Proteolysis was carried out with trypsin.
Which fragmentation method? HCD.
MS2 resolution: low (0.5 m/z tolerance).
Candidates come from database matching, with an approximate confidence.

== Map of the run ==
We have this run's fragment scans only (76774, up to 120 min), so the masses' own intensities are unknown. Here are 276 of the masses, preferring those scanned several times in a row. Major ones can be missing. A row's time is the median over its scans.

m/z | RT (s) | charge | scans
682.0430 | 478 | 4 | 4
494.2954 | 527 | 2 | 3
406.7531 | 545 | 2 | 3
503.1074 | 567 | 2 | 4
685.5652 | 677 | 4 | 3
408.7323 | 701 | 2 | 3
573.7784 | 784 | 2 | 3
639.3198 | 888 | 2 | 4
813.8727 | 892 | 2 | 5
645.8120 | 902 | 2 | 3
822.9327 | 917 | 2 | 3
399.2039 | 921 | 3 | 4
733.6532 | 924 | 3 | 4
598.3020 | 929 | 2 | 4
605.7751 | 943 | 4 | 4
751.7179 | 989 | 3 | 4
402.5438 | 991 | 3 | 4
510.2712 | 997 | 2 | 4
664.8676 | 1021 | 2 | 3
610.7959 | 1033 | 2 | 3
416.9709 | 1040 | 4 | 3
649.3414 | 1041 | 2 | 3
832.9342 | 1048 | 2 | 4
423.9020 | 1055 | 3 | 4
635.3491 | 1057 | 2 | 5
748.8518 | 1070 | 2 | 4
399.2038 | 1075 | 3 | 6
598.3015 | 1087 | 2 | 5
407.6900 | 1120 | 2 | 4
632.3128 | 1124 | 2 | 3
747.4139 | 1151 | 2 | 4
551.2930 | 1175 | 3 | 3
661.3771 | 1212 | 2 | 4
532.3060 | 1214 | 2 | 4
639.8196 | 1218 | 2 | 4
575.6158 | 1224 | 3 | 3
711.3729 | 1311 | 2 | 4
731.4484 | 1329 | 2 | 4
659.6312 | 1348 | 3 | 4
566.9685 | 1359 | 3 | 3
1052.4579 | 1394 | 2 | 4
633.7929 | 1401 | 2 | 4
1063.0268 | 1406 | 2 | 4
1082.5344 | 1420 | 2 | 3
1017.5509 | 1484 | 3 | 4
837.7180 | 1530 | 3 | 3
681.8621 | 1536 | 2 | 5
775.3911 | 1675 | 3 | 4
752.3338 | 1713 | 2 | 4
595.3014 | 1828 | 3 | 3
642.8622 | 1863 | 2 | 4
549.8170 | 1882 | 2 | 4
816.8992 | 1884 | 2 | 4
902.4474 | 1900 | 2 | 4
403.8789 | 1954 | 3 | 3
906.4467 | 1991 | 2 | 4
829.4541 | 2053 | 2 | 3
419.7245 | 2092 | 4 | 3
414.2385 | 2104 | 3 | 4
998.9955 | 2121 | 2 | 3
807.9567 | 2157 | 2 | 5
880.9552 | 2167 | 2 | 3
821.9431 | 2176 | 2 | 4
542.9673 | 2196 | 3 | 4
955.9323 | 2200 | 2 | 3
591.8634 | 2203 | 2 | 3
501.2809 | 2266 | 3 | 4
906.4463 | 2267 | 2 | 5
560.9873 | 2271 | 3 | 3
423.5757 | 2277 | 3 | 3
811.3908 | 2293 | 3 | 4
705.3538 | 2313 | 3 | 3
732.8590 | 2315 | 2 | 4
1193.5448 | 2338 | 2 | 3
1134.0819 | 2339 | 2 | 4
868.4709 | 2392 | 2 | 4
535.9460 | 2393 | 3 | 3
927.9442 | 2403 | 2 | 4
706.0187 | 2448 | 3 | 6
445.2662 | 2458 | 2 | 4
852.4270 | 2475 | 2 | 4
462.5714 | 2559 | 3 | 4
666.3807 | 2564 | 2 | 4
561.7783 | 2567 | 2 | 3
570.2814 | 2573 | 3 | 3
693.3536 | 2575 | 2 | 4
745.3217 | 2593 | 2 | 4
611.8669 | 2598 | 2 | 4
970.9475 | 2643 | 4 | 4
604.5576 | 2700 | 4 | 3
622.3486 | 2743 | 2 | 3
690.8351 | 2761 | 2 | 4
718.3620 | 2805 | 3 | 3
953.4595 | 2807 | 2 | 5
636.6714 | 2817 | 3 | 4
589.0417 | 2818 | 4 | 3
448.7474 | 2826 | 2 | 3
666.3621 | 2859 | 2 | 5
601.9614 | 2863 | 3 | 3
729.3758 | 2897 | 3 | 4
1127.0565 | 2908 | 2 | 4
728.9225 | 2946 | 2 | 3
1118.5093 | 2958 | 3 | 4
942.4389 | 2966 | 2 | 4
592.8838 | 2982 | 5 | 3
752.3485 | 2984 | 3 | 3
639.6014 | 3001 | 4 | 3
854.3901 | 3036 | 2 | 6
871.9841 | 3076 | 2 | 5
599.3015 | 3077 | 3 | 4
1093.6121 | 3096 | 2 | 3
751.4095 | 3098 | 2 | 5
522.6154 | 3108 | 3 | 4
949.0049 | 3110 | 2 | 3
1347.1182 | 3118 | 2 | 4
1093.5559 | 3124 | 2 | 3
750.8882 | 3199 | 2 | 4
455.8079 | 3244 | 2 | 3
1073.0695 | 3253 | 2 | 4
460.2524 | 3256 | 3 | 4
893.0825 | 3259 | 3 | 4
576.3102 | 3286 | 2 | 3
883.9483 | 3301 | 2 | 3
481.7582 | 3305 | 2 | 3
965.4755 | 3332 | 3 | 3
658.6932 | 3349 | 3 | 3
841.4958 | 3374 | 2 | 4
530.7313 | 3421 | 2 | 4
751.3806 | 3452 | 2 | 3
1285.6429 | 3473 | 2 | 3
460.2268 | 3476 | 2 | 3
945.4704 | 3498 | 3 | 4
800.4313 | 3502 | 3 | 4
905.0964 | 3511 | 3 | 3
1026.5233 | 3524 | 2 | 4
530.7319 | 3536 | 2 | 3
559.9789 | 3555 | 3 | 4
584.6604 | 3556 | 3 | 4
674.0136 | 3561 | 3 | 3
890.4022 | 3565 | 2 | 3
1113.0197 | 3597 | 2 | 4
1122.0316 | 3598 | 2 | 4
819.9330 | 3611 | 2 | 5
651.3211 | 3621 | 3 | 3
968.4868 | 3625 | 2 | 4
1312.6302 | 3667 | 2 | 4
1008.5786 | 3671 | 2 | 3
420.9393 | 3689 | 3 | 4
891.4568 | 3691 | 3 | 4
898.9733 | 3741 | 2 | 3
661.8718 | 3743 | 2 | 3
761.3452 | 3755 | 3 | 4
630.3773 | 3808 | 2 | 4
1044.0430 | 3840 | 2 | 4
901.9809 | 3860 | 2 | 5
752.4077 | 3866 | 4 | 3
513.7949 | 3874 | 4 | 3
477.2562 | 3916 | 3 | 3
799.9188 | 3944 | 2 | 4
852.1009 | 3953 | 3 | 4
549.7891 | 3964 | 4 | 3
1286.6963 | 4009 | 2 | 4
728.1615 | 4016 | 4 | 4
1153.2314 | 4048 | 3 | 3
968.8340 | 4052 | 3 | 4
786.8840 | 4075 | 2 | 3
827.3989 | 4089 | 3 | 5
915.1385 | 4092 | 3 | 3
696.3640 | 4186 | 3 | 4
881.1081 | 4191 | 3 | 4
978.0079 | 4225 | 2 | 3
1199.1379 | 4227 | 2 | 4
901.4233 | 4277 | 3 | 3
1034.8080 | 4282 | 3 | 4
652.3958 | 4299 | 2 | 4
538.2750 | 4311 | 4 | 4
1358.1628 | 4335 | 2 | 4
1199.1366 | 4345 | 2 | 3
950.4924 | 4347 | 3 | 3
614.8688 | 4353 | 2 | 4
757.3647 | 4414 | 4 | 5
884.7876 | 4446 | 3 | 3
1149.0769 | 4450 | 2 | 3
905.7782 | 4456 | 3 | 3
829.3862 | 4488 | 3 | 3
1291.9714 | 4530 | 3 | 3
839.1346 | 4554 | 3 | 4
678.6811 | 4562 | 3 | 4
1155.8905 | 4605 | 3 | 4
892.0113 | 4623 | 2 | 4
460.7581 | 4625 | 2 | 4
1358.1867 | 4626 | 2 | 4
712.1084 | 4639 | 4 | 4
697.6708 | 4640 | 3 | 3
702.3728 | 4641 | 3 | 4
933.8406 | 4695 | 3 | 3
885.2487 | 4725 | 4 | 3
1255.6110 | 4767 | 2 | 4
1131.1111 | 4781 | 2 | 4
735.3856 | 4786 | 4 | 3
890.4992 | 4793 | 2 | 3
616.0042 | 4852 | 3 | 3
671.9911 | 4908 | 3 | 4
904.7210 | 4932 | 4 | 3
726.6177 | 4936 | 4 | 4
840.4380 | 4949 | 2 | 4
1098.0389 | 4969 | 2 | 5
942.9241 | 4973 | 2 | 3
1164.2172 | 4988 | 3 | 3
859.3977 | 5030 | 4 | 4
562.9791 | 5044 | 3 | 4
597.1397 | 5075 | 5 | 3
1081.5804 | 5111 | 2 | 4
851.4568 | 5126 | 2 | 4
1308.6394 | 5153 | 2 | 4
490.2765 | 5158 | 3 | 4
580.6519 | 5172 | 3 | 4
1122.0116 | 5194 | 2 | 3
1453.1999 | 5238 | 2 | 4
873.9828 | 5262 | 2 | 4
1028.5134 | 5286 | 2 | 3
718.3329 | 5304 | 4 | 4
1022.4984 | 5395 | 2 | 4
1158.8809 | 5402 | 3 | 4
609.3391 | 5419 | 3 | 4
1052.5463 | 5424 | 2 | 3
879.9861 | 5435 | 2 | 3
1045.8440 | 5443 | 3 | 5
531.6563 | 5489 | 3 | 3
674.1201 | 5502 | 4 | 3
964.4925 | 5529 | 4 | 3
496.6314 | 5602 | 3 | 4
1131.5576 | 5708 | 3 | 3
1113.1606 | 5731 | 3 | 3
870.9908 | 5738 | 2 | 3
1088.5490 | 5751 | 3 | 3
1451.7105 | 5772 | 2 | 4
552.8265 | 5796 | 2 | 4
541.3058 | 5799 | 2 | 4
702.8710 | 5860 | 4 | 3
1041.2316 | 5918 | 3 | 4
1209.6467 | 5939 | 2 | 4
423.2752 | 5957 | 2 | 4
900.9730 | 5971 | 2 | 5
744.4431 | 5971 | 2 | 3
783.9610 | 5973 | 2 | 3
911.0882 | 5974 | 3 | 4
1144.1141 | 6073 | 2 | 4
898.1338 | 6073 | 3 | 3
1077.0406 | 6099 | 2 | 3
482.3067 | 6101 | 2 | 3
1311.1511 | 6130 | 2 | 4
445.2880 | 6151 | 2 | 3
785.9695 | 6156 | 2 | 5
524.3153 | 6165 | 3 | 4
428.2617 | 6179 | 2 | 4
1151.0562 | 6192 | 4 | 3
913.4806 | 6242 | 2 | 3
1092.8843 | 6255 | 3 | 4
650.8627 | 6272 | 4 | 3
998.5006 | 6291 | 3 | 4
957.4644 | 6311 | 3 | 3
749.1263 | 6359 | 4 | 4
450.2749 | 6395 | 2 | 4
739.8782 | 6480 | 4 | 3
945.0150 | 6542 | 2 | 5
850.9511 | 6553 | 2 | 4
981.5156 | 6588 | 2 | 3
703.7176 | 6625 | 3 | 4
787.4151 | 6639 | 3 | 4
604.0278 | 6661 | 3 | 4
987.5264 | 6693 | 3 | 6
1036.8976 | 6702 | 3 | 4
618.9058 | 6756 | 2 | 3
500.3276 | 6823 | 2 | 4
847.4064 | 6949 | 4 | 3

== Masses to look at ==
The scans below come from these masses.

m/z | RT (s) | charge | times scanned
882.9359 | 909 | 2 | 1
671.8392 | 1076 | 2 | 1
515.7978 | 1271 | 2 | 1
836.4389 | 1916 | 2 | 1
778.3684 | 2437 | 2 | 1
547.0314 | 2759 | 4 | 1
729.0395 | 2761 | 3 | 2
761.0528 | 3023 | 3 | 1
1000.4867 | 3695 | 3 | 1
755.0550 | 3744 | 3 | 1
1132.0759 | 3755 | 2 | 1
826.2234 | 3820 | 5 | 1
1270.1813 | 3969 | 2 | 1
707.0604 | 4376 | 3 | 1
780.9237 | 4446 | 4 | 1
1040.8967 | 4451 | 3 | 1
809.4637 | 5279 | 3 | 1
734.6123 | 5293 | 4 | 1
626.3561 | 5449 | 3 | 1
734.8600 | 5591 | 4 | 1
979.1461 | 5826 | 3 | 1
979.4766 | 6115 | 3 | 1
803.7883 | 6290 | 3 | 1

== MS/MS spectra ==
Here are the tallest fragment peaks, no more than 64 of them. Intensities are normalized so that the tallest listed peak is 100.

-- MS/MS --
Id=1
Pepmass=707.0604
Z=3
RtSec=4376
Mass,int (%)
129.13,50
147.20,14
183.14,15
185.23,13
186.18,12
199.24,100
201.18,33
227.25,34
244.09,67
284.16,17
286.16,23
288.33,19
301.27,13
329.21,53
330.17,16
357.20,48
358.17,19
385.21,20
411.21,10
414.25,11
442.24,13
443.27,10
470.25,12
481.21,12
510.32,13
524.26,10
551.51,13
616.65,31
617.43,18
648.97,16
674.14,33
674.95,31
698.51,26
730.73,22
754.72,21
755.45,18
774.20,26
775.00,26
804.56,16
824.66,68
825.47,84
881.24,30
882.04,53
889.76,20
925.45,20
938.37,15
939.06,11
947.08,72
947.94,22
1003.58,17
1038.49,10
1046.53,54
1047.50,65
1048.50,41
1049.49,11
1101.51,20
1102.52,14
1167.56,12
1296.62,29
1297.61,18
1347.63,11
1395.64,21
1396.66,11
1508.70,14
Proposed peptide: ELLESGPLPAAQEAAATLLPK - good
Interpreted peaks: y1-H2O = 129.13 | y1 = 147.20 | y2 = 244.09 | y5++ = 286.16 | y3 = 357.20 | y4 = 470.25 | b17++ = 825.47 | b18++ = 882.04 | b19++ = 938.37

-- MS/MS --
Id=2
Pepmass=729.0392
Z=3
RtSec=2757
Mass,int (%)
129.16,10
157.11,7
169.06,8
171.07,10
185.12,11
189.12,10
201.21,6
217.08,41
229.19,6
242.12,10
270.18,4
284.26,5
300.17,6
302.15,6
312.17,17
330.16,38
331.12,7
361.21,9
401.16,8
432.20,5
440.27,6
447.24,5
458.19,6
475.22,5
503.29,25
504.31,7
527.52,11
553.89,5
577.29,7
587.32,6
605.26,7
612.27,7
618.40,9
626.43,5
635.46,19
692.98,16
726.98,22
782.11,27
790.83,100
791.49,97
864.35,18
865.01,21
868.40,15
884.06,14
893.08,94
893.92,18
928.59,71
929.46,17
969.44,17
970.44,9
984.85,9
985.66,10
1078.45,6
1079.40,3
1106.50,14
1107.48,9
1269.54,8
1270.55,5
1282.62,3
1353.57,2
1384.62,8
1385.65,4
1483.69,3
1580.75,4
Proposed peptide: TDLAGFPVDYHTHLDSLRK - firm
Interpreted peaks: a2 = 189.12 | b2 = 217.08 | a3 = 302.15 | b3-H2O = 312.17 | b3 = 330.16 | b4 = 401.16 | b5-H2O = 440.27 | b5 = 458.19 | y4 = 503.29 | y4 isotope = 504.31 | y13+++ = 527.52 | y9++ = 553.89 | a6 = 577.29 | b6-H2O = 587.32 | b6 = 605.26 | y5 = 618.40 | y10-H2O++ = 626.43 | y10++ = 635.46 | y11++ = 692.98 | y13++ = 790.83 | y14++ = 864.35 | y7 = 868.40 | y15-H2O++ = 884.06 | y15++ = 893.08 | y16++ = 928.59 | y8 = 969.44 | y8 isotope = 970.44 | y17++ = 984.85 | y9 = 1106.50 | y9 isotope = 1107.48 | y10 = 1269.54 | y10 isotope = 1270.55 | y11 = 1384.62 | y11 isotope = 1385.65 | y12 = 1483.69 | y13 = 1580.75

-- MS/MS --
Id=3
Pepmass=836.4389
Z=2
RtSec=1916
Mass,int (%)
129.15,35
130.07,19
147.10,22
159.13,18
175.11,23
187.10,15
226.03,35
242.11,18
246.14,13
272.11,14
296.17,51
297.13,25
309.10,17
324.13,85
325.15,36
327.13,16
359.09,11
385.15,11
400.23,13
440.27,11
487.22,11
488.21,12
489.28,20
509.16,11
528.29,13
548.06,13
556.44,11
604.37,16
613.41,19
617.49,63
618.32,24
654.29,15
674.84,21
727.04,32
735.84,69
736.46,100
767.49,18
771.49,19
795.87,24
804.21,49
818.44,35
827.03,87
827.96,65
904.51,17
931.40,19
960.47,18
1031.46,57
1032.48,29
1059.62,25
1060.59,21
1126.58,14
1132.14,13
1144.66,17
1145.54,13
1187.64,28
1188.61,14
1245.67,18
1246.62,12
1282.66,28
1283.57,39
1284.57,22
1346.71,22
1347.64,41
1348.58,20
Proposed peptide: EAPQTLAQEVDRSVK as its M+1 isotope - firm
Interpreted peaks: y1-H2O = 129.15 | y1 = 147.10 | y2 = 246.14 | y4 = 489.28 | b5-H2O = 509.16 | y5 = 604.37 | y13++ = 735.84 | y14++ = 771.49 | parent-H2O++ = 827.03 | y8 = 960.47 | y9 = 1031.46 | y9 isotope = 1032.48 | y10-H2O = 1126.58 | y10 = 1144.66 | y10 isotope = 1145.54 | y11 = 1245.67 | y11 isotope = 1246.62

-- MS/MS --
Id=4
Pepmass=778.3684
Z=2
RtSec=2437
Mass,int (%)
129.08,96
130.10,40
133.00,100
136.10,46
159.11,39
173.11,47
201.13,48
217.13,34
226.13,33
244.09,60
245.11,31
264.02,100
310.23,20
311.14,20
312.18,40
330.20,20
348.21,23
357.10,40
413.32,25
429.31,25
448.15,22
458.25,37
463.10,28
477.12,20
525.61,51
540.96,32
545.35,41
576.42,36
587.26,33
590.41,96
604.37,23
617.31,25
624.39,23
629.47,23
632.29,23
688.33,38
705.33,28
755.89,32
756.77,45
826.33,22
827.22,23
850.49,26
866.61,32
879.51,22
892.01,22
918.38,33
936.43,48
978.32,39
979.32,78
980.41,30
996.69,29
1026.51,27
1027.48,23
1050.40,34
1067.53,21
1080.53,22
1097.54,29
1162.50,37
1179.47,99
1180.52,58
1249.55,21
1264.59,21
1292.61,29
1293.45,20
Proposed peptide: VTEKETTFNELMN - firm
Interpreted peaks: y1 = 133.00 | a2 = 173.11 | b2 = 201.13 | y2 = 264.02 | b3-H2O = 312.18 | b3 = 330.20 | b4 = 458.25 | b5 = 587.26 | b10++ = 590.41 | b6 = 688.33 | b8-H2O = 918.38 | b8 = 936.43 | b9 = 1050.40 | y9-H2O = 1080.53 | b10-NH3 = 1162.50 | b10 = 1179.47 | b10 isotope = 1180.52 | a11 = 1264.59 | b11 = 1292.61 | b11 isotope = 1293.45

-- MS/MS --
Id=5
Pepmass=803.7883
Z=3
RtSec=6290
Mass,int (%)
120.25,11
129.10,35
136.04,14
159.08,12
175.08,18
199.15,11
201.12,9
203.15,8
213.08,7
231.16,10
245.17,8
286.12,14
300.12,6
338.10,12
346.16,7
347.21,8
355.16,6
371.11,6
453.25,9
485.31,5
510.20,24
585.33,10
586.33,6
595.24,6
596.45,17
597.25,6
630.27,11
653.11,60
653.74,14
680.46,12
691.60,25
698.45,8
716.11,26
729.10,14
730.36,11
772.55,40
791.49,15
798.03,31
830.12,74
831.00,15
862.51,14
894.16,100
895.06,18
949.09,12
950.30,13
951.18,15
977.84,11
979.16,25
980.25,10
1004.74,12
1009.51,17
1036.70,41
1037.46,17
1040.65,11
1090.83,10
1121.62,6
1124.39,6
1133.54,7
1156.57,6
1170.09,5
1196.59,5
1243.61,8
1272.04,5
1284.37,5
Proposed peptide: (pyro)-QLIDGIKDLAVQYRDIPLLSR - firm
Interpreted peaks: immonium Y = 136.04 | y1 = 175.08 | b3 = 338.10 | b4 = 453.25 | y8++ = 485.31 | b5 = 510.20 | y5 = 585.33 | a6 = 595.24 | y15+++ = 596.45 | y17+++ = 653.11 | y11++ or y6-H2O = 680.46 | y18+++ = 691.60 | y6 = 698.45 | y12++ = 716.11 | y19+++ = 729.10 | y13++ = 772.55 | parent-H2O+++ = 798.03 | y14++ = 830.12 | y15++ = 894.16 | y17++ = 979.16 | b18-NH3++ or b18-H2O++ = 1009.51 | y18++ = 1036.70 | y10-NH3 = 1243.61

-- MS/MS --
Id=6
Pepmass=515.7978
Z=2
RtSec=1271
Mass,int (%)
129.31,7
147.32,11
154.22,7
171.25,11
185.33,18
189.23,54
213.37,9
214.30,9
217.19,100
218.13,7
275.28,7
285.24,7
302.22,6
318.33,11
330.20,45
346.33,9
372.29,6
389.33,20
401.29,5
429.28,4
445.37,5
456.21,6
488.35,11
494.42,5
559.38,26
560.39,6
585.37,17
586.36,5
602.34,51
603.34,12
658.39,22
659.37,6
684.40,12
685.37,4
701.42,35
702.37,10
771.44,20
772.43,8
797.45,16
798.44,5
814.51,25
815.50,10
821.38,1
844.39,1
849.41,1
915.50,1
Proposed peptide: not identified

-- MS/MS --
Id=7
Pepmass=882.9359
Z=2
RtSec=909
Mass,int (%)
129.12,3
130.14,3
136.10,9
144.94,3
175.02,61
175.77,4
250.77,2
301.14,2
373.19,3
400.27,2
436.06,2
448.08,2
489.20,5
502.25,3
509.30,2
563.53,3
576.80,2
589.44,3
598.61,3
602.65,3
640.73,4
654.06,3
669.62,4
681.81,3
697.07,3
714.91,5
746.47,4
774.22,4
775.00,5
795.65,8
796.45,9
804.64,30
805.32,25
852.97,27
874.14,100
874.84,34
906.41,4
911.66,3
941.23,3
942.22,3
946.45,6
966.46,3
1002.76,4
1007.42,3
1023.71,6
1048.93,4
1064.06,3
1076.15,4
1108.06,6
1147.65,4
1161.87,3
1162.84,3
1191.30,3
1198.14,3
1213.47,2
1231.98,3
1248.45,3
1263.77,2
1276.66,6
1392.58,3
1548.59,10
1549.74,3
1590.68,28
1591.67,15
Proposed peptide: SEREFQEQLESARR - firm
Interpreted peaks: y1 = 175.02 | b3 = 373.19 | y4 = 489.20 | b4 = 502.25 | y12++ = 775.00 | parent-H2O++ = 874.14 | parent-NH3++ = 874.84 | b7 = 906.41 | b9 = 1147.65 | y10 = 1263.77 | b10 = 1276.66 | y11 = 1392.58 | y12 = 1548.59 | y12 isotope = 1549.74 | b13 = 1590.68 | b13 isotope = 1591.67

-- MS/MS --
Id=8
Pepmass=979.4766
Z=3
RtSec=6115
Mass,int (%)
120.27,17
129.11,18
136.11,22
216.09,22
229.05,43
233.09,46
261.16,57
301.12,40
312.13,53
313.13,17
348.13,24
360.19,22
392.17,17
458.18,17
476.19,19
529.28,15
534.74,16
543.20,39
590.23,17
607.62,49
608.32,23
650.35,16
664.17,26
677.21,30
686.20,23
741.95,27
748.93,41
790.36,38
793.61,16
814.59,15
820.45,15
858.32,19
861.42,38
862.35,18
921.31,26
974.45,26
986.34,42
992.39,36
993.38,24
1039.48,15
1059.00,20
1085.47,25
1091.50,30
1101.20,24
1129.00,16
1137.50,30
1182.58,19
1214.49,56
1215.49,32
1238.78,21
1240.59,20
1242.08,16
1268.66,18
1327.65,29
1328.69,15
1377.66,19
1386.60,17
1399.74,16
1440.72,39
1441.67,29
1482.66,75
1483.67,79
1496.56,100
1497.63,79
Proposed peptide: DRPM(ox)AVN(deam)GQVEILPMMYLALSYDHR - good
Interpreted peaks: immonium Y = 136.11 | y2 = 312.13 | b10++ = 543.20 | y4 = 590.23 | b11++ = 607.62 | b12++ = 664.17 | y5 = 677.21 | b6 = 686.20 | y12++ = 748.93 | y6 = 790.36 | b8 = 858.32 | y7 = 861.42 | y7 isotope = 862.35 | y8 = 974.45 | b9 = 986.34 | b10 = 1085.47 | y9 = 1137.50 | b11 = 1214.49 | b11 isotope = 1215.49 | y10 = 1268.66 | b12 = 1327.65 | b12 isotope = 1328.69 | y11 = 1399.74 | b13 = 1440.72 | b13 isotope = 1441.67 | y12 = 1496.56 | y12 isotope = 1497.63

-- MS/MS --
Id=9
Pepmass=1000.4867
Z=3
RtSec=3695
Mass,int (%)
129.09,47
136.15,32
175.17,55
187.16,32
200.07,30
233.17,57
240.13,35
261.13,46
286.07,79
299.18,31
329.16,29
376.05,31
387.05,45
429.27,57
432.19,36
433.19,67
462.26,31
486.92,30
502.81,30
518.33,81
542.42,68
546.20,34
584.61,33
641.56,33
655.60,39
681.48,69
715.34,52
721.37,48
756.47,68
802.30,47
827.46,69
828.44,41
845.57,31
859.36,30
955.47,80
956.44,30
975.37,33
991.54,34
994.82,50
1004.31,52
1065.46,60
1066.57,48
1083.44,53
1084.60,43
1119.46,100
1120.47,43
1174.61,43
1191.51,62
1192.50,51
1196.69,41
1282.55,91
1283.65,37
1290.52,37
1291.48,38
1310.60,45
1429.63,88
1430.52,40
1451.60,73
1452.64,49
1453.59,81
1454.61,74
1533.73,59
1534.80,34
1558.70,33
Proposed peptide: STIGRQLAQQLNMEFYDSDQEIEKR - firm
Interpreted peaks: immonium Y = 136.15 | y1 = 175.17 | y5-H2O++ or y5-NH3++ = 329.16 | y3 = 432.19 | b10++ = 542.42 | b13++ = 721.37 | b7 = 756.47 | y6 = 802.30 | b8 = 827.46 | b8 isotope = 828.44 | y13++ = 845.57 | b15++ = 859.36 | b9 = 955.47 | b9 isotope = 956.44 | parent-H2O+++ = 994.82 | y9 = 1119.46 | y9 isotope = 1120.47 | b11 = 1196.69 | y10 = 1282.55 | y10 isotope = 1283.65 | b12 = 1310.60 | y11 = 1429.63 | y11 isotope = 1430.52 | y12 = 1558.70

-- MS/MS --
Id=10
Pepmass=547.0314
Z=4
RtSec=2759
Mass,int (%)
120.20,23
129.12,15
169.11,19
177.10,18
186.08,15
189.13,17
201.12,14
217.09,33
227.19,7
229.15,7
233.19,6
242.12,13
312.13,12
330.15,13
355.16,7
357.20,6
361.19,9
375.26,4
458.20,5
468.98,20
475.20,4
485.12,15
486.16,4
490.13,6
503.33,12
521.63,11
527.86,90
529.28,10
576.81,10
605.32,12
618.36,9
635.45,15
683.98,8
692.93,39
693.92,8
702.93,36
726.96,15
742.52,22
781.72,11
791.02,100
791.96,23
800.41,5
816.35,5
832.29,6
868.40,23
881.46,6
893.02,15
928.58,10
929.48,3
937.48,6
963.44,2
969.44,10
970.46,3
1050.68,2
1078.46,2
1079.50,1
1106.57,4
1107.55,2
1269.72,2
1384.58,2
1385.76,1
The same neutral mass as scan 2, in a different charge state and at about the same time. Shared peaks include that scan's y10, y10++, y11, y11++, y13++, y13+++, y15++ and y16++.
Proposed peptide: TDLAGFPVDYHTHLDSLRK - firm
Interpreted peaks: immonium F = 120.20 | y1-H2O = 129.12 | a2 = 189.13 | b4++ = 201.12 | b2 = 217.09 | b3-H2O = 312.13 | b3 = 330.15 | b5 = 458.20 | y4 = 503.33 | y13+++ = 527.86 | y14+++ = 576.81 | b6 = 605.32 | y5 = 618.36 | y10++ = 635.45 | y11-H2O++ = 683.98 | y11++ = 692.93 | y12++ = 742.52 | y13++ = 791.02 | y7 = 868.40 | y15++ = 893.02 | y16++ = 928.58 | y8 = 969.44 | y8 isotope = 970.46 | b10 = 1079.50 | y9 = 1106.57 | y9 isotope = 1107.55 | y10 = 1269.72 | y11 = 1384.58 | y11 isotope = 1385.76

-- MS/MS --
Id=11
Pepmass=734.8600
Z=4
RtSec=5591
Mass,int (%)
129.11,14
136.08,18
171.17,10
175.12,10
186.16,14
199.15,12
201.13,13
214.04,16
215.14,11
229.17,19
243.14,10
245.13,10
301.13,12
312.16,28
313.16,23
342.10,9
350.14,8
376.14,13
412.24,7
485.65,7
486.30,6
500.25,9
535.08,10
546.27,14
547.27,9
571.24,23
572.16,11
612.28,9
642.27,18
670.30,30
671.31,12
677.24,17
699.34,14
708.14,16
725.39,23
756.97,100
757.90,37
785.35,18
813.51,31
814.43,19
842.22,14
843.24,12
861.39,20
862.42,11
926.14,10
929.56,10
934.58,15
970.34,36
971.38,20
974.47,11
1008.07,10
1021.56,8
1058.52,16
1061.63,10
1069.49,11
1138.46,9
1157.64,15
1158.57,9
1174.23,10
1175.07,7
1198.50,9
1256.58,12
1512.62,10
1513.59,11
Same neutral mass as scan 8, in a different charge state, but 9 min earlier. A modification may sit on another residue here, which would move the fragments between the two sites. The peaks in common include that scan's y2, y5, y7 and y8.
Proposed peptide: DRPMAVN(deam)GQVEILPMM(ox)YLALSYDHR - tentative; DRPMAVN(deam)GQVEILPM(ox)MYLALSYDHR - speculative
The fragments leave the site open.
Interpreted peaks for the leading candidate: immonium Y = 136.08 | y1 = 175.12 | y3++ = 214.04 | y2 = 312.16 | b9++ = 485.65 | b4 = 500.25 | b5 = 571.24 | b5 isotope = 572.16 | a6 = 642.27 | b6 = 670.30 | b6 isotope = 671.31 | y5 = 677.24 | y12++ = 756.97 | b7 = 785.35 | y13++ = 813.51 | b8 = 842.22 | y7 = 861.39 | y7 isotope = 862.42 | y15++ = 934.58 | b9 = 970.34 | b9 isotope = 971.38 | y8 = 974.47 | b10 = 1069.49 | b21++ = 1174.23 | b11 = 1198.50 | y12 = 1512.62 | y12 isotope = 1513.59

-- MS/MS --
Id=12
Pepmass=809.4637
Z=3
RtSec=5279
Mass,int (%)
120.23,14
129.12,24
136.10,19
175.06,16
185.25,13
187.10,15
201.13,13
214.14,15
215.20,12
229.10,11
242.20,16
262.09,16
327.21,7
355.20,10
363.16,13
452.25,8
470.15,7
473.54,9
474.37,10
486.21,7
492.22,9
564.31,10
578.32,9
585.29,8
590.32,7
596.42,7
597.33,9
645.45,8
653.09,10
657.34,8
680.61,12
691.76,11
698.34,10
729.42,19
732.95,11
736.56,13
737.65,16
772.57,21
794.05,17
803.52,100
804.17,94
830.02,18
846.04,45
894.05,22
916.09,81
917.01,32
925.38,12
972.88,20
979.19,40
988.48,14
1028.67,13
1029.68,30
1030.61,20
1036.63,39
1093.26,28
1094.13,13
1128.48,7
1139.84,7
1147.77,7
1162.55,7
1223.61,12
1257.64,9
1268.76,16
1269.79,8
Relative to scan 5, the neutral mass is about 17.03 Da heavier. Shared peaks include that scan's y6, y13++, y14++, y15++, y15+++, y17++, y17+++ and y18++. Shifted by that mass: scan 5's b3 to 355.20, b4 to 470.15.
Proposed peptide: QLIDGIKDLAVQYRDIPLLSR - firm
Interpreted peaks: immonium Y = 136.10 | y1 = 175.06 | a2 = 214.14 | b2 = 242.20 | y2 = 262.09 | a3 = 327.21 | b3 = 355.20 | b4-H2O = 452.25 | b4 = 470.15 | y5 = 585.29 | y15+++ = 596.42 | y17+++ = 653.09 | y11++ = 680.61 | y6 = 698.34 | b13++ or y19+++ = 729.42 | y13++ = 772.57 | parent-H2O+++ = 803.52 | y14++ = 830.02 | y15++ = 894.05 | y17++ = 979.19 | y18++ = 1036.63 | y19++ = 1093.26

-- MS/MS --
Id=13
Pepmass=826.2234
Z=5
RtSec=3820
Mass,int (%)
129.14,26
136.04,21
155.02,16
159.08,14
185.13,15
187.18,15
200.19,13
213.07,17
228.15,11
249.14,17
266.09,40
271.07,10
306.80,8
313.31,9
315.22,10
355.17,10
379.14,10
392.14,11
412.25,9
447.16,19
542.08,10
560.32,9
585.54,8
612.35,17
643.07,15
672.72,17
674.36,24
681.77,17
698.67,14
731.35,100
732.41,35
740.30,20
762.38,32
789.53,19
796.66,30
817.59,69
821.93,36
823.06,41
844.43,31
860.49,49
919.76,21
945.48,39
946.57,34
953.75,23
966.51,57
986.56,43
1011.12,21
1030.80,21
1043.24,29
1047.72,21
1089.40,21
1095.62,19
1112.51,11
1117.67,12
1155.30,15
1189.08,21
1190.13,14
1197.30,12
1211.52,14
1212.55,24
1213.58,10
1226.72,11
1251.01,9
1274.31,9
Proposed peptide: unassigned

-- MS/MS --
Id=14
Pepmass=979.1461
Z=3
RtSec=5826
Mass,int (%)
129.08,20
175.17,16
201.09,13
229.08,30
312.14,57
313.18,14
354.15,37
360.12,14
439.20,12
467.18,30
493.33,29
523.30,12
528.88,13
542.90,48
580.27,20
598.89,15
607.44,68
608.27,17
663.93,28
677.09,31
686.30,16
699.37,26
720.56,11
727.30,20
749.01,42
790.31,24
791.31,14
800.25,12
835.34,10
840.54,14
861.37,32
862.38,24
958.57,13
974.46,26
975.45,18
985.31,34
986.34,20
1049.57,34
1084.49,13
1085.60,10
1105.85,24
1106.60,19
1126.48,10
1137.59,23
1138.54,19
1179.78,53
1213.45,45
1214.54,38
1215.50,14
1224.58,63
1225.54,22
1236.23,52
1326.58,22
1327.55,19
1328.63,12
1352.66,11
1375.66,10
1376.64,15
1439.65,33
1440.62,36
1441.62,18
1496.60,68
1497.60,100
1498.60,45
Compared with scan 8, the neutral mass is about 0.99 Da lighter. Shared peaks include scan 8's y2, y5, y6, y7, y8, y9, y12 and y12++.
Proposed peptide: DRPM(ox)AVNGQVEILPMMYLALSYDHR - firm
Interpreted peaks: y1 = 175.17 | y2 = 312.14 | b9++ = 493.33 | b10++ = 542.90 | b11++ = 607.44 | b12++ = 663.93 | y5 = 677.09 | b6 = 686.30 | b13++ = 720.56 | y12++ = 749.01 | y6 = 790.31 | y6 isotope = 791.31 | b7 = 800.25 | y7 = 861.37 | y8 = 974.46 | y8 isotope = 975.45 | b9 = 985.31 | b9 isotope = 986.34 | b10 = 1084.49 | b10 isotope = 1085.60 | y9 = 1137.59 | y9 isotope = 1138.54 | b11 = 1213.45 | b11 isotope = 1214.54 | b12 = 1326.58 | b12 isotope = 1327.55 | b13 = 1439.65 | b13 isotope = 1440.62 | y12 = 1496.60

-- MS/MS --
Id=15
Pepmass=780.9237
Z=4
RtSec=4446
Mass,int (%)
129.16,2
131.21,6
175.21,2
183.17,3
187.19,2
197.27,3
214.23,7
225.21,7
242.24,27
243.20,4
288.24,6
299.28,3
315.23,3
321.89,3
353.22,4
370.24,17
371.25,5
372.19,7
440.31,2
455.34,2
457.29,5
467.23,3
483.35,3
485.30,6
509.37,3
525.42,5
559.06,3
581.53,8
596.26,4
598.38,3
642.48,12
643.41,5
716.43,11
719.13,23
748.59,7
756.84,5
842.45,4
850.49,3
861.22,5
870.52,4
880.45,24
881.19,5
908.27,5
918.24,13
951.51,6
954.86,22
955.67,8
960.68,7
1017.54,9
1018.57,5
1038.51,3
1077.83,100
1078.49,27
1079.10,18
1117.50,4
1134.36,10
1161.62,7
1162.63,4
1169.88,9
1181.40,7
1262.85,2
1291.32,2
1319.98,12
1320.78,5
Proposed peptide: LQQLGGGEAIPLEGREENIVFEVPKELR - firm
Interpreted peaks: y1 = 175.21 | a2 = 214.23 | b2-NH3 = 225.21 | b2 = 242.24 | y2 = 288.24 | y5++ = 321.89 | b3-NH3 = 353.22 | b3 = 370.24 | b4 = 483.35 | y8++ = 509.37 | y9++ = 559.06 | y5 = 642.48 | y5 isotope = 643.41 | y18+++ = 719.13 | y7 = 870.52 | y24+++ or b17-H2O++ = 880.45 | y15++ = 908.27 | y25+++ = 918.24 | y8 = 1017.54 | y8 isotope = 1018.57 | y18++ = 1077.83 | y19++ = 1134.36 | y20++ = 1169.88 | y22++ = 1262.85 | y24++ = 1319.98

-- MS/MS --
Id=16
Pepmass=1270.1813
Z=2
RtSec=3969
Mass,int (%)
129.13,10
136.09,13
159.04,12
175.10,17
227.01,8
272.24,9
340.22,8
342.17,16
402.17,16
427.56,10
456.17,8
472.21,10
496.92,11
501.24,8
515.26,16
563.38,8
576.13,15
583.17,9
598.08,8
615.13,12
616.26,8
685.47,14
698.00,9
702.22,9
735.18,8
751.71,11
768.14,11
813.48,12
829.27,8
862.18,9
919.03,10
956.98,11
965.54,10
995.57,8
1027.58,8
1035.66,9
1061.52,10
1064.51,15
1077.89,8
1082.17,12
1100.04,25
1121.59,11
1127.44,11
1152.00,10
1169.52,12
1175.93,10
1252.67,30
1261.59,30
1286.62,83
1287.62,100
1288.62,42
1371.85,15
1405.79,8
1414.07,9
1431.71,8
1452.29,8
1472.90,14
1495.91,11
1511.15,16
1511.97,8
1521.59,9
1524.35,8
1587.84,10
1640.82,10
Proposed peptide: AAAQLQQGLADTSDENLKAVINLR - firm
Interpreted peaks: y1 = 175.10 | b4 = 342.17 | y3 = 402.17 | y4 = 515.26 | b6 = 583.17 | y6 = 685.47 | b8 = 768.14 | y7 = 813.48 | y10 = 1169.52 | y12 = 1371.85 | y13 = 1472.90 | y14 = 1587.84 | y15-H2O = 1640.82

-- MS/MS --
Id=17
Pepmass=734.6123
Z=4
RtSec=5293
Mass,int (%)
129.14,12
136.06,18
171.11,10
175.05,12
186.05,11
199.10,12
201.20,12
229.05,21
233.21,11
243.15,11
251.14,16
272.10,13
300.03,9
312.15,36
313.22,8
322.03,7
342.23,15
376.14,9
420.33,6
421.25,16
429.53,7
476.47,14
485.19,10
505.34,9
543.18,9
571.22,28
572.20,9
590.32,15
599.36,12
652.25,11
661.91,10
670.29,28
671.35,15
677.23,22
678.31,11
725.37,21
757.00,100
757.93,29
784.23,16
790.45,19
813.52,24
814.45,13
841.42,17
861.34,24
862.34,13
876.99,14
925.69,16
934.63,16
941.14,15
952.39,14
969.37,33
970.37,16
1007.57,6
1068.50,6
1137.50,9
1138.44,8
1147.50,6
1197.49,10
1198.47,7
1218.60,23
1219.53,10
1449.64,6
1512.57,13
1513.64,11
Same neutral mass as scan 14, in a different charge state, but 9 min earlier. A modification may sit on another residue here, which would move the fragments between the two sites. Recurring here: scan 14's y1, y2, y5, y6, y7 and y9.
Proposed peptide: DRPMAVNGQVEILPMM(ox)YLALSYDHR - fair; DRPMAVNGQVEILPM(ox)MYLALSYDHR - speculative
The fragments leave the site open.
Interpreted peaks for the leading candidate: immonium Y = 136.06 | y1 = 175.05 | b2 = 272.10 | y2 = 312.15 | b8++ = 421.25 | b9++ = 485.19 | a5 = 543.18 | b5 = 571.22 | y4 = 590.32 | b11++ = 599.36 | b6-H2O = 652.25 | b6 = 670.29 | b6 isotope = 671.35 | y5 = 677.23 | y5 isotope = 678.31 | y12++ = 757.00 | b7 = 784.23 | y6 = 790.45 | y13++ = 813.52 | b8 = 841.42 | y7 = 861.34 | y7 isotope = 862.34 | y15++ = 934.63 | b9-NH3 = 952.39 | b9 = 969.37 | b9 isotope = 970.37 | b10 = 1068.50 | y9 = 1137.50 | y9 isotope = 1138.44 | b11 = 1197.49 | b11 isotope = 1198.47 | y21++ = 1218.60 | y12 = 1512.57 | y12 isotope = 1513.64

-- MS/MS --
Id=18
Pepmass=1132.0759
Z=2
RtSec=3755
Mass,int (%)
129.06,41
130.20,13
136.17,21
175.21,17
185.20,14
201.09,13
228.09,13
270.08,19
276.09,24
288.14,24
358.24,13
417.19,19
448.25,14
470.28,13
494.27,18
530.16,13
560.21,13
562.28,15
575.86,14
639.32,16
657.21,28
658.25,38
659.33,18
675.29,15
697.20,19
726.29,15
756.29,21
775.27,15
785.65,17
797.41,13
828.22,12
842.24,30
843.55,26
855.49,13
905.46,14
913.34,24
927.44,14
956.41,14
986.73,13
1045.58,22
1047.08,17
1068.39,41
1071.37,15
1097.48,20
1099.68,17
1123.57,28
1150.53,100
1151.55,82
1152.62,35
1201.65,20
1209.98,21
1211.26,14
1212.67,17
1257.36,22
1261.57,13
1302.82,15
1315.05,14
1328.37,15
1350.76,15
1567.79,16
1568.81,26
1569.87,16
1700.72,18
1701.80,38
Proposed peptide: DATFKPDYLDGLVMHVEKGK - good
Interpreted peaks: y1-H2O = 129.06 | immonium Y = 136.17 | b3-H2O = 270.08 | b3 = 288.14 | b4-H2O = 417.19 | y5 = 560.21 | y6 = 697.20 | b7 = 775.27 | y7 = 828.22 | y8 = 927.44 | y10 = 1097.48 | y11 = 1212.67 | y15 = 1700.72

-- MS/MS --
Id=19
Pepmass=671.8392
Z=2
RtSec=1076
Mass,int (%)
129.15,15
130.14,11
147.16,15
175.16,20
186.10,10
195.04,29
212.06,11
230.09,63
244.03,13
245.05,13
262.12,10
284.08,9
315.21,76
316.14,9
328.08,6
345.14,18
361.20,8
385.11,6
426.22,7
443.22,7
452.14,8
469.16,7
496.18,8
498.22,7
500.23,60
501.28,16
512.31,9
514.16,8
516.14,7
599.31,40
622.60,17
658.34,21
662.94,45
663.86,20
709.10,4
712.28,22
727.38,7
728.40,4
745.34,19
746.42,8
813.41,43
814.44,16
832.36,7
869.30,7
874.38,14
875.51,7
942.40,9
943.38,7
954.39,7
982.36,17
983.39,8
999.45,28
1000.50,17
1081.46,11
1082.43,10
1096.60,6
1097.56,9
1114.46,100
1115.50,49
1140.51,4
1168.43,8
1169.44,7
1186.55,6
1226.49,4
Proposed peptide: (pyro)-QGSGRESPSLVSR - firm
Interpreted peaks: y1 = 175.16 | y2-H2O = 244.03 | y2-NH3 = 245.05 | y2 = 262.12 | y3 = 361.20 | b5-NH3 = 452.14 | b5 = 469.16 | y6 = 658.34 | parent-H2O++ = 662.94 | y7-H2O = 727.38 | y7 = 745.34 | y7 isotope = 746.42 | b9 = 869.30 | y8 = 874.38 | y8 isotope = 875.51 | a10 = 954.39 | b10 = 982.36 | b10 isotope = 983.39 | b11 = 1081.46 | a12 = 1140.51 | b12 = 1168.43 | b12 isotope = 1169.44

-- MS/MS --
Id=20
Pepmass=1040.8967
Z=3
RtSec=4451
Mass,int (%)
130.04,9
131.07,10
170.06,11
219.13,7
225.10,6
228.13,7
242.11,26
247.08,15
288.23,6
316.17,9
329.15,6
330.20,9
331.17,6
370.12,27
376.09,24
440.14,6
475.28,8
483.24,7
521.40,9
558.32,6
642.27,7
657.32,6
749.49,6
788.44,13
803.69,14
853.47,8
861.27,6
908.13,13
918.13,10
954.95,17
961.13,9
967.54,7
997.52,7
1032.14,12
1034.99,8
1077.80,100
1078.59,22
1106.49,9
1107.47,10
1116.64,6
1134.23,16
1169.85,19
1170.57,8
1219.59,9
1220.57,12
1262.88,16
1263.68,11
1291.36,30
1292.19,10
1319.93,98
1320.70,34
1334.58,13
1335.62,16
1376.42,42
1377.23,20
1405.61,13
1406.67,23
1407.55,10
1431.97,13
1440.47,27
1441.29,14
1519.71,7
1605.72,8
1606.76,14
The same neutral mass as scan 15, in a different charge state and at about the same time. Shared peaks include that scan's y5, y15++, y18++, y19++, y20++, y22++, y24++ and y25+++.
Proposed peptide: LQQLGGGEAIPLEGREENIVFEVPKELR - good
Interpreted peaks: b2-NH3 = 225.10 | b2 = 242.11 | y2 = 288.23 | b3 = 370.12 | b4 = 483.24 | y5 = 642.27 | y7-NH3 = 853.47 | y23+++ = 861.27 | y15++ = 908.13 | y25+++ = 918.13 | b10 = 967.54 | parent-H2O+++ = 1034.99 | y18++ = 1077.80 | y9 = 1116.64 | y19++ = 1134.23 | y20++ = 1169.85 | y22++ = 1262.88 | y23++ = 1291.36 | y24++ = 1319.93 | y25++ = 1376.42 | y26++ = 1440.47 | b15 = 1519.71

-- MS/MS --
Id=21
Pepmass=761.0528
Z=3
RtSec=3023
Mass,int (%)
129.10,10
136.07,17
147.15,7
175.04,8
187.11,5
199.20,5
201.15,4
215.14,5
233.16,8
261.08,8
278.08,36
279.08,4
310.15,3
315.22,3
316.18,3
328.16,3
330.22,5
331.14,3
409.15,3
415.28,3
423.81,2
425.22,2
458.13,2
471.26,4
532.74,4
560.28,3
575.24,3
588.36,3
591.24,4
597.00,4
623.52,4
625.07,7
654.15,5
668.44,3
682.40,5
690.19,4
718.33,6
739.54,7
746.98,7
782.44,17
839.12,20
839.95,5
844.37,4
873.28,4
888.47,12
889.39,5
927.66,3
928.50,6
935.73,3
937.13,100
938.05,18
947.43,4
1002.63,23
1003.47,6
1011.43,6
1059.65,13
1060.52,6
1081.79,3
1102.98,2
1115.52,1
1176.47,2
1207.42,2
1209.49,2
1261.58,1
Proposed peptide: YNMPVIAEAVEREQPEHLR - firm
Interpreted peaks: immonium Y = 136.07 | y1 = 175.04 | b2-NH3 = 261.08 | b2 = 278.08 | b3 = 409.15 | y3 = 425.22 | y11++ = 682.40 | b6 = 718.33 | y12++ = 746.98 | y13++ = 782.44 | y14++ = 839.12 | y15++ = 888.47 | y16++ = 937.13 | y17++ = 1002.63 | y18++ = 1059.65

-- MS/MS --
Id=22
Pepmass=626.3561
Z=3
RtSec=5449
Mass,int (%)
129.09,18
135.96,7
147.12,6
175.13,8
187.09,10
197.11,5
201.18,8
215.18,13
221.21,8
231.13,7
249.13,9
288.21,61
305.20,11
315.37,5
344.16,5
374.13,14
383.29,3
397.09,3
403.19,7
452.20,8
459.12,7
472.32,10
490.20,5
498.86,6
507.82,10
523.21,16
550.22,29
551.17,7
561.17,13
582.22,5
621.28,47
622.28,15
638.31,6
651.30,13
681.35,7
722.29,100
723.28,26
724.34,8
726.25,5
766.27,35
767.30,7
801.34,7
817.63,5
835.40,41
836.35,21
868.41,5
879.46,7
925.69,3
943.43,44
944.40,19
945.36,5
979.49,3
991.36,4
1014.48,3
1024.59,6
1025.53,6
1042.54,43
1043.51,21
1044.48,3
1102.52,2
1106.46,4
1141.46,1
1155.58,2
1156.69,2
Proposed peptide: FTLKAPIDGVITAFDLR - firm
Interpreted peaks: y1 = 175.13 | a2 = 221.21 | b2-H2O = 231.13 | b2 = 249.13 | y2 = 288.21 | b3-H2O = 344.16 | y3 = 403.19 | b9++ or b4-H2O = 472.32 | b4 = 490.20 | y4 = 550.22 | y4 isotope = 551.17 | b5 = 561.17 | y5 = 621.28 | y5 isotope = 622.28 | y6 = 722.29 | y6 isotope = 723.28 | y7 = 835.40 | y7 isotope = 836.35 | b8-H2O = 868.41 | b9 = 943.43 | b9 isotope = 944.40 | y9 = 991.36 | b10-H2O = 1024.59 | b10 = 1042.54 | b10 isotope = 1043.51 | y10 = 1106.46 | b11 = 1155.58 | b11 isotope = 1156.69

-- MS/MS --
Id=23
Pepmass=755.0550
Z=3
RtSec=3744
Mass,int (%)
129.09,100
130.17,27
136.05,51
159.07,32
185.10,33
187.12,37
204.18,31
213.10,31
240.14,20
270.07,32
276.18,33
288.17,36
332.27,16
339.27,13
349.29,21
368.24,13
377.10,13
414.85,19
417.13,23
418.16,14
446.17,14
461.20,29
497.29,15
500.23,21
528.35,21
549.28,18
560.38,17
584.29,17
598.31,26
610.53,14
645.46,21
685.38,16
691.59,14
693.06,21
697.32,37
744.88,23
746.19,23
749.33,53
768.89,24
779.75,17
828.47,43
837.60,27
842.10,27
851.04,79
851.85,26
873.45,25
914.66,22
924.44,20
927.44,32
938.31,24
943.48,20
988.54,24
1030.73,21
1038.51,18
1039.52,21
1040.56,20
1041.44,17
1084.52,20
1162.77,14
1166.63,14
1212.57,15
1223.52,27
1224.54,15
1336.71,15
The same neutral mass as scan 18, at another charge and at about the same time. Recurring here: that scan's b3, y5, y6, y7, y8 and y11.
Proposed peptide: DATFKPDYLDGLVMHVEKGK - firm
Interpreted peaks: y1-H2O = 129.09 | immonium Y = 136.05 | a2 = 159.07 | b2 = 187.12 | y2 = 204.18 | b3-H2O = 270.07 | b3 = 288.17 | y3 = 332.27 | y6++ = 349.29 | y7++ = 414.85 | b4-H2O = 417.13 | y4 = 461.20 | y13+++ = 497.29 | y10++ = 549.28 | y5 = 560.38 | y16+++ = 610.53 | y6 = 697.32 | y13++ = 744.88 | parent-H2O+++ = 749.33 | y7 = 828.47 | y15-H2O++ = 842.10 | y15++ = 851.04 | y8 = 927.44 | b8 = 938.31 | y17++ = 988.54 | y18++ = 1039.52 | b10 = 1166.63 | y11 = 1212.57 | b11 = 1223.52 | b11 isotope = 1224.54 | b12 = 1336.71

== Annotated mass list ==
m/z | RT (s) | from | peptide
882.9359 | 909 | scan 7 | SEREFQEQLESARR
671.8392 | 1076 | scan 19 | (pyro)-QGSGRESPSLVSR
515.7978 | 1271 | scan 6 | not assigned
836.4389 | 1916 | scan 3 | EAPQTLAQEVDRSVK as its M+1 isotope
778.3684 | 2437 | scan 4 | VTEKETTFNELMN
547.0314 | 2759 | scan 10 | TDLAGFPVDYHTHLDSLRK
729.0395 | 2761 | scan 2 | TDLAGFPVDYHTHLDSLRK
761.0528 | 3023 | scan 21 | YNMPVIAEAVEREQPEHLR
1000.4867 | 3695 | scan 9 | STIGRQLAQQLNMEFYDSDQEIEKR
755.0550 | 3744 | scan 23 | DATFKPDYLDGLVMHVEKGK
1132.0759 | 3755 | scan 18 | DATFKPDYLDGLVMHVEKGK
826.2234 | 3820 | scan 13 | not assigned
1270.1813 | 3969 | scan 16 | AAAQLQQGLADTSDENLKAVINLR
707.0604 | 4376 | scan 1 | ELLESGPLPAAQEAAATLLPK
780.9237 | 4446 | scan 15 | LQQLGGGEAIPLEGREENIVFEVPKELR
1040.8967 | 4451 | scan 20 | LQQLGGGEAIPLEGREENIVFEVPKELR
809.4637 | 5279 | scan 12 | QLIDGIKDLAVQYRDIPLLSR
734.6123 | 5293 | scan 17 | DRPMAVNGQVEILPMM(ox)YLALSYDHR (site uncertain)
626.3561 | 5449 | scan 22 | FTLKAPIDGVITAFDLR
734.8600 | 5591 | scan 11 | DRPMAVN(deam)GQVEILPMM(ox)YLALSYDHR (site uncertain)
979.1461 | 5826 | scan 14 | DRPM(ox)AVNGQVEILPMMYLALSYDHR
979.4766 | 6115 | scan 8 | DRPM(ox)AVN(deam)GQVEILPMMYLALSYDHR
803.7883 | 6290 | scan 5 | (pyro)-QLIDGIKDLAVQYRDIPLLSR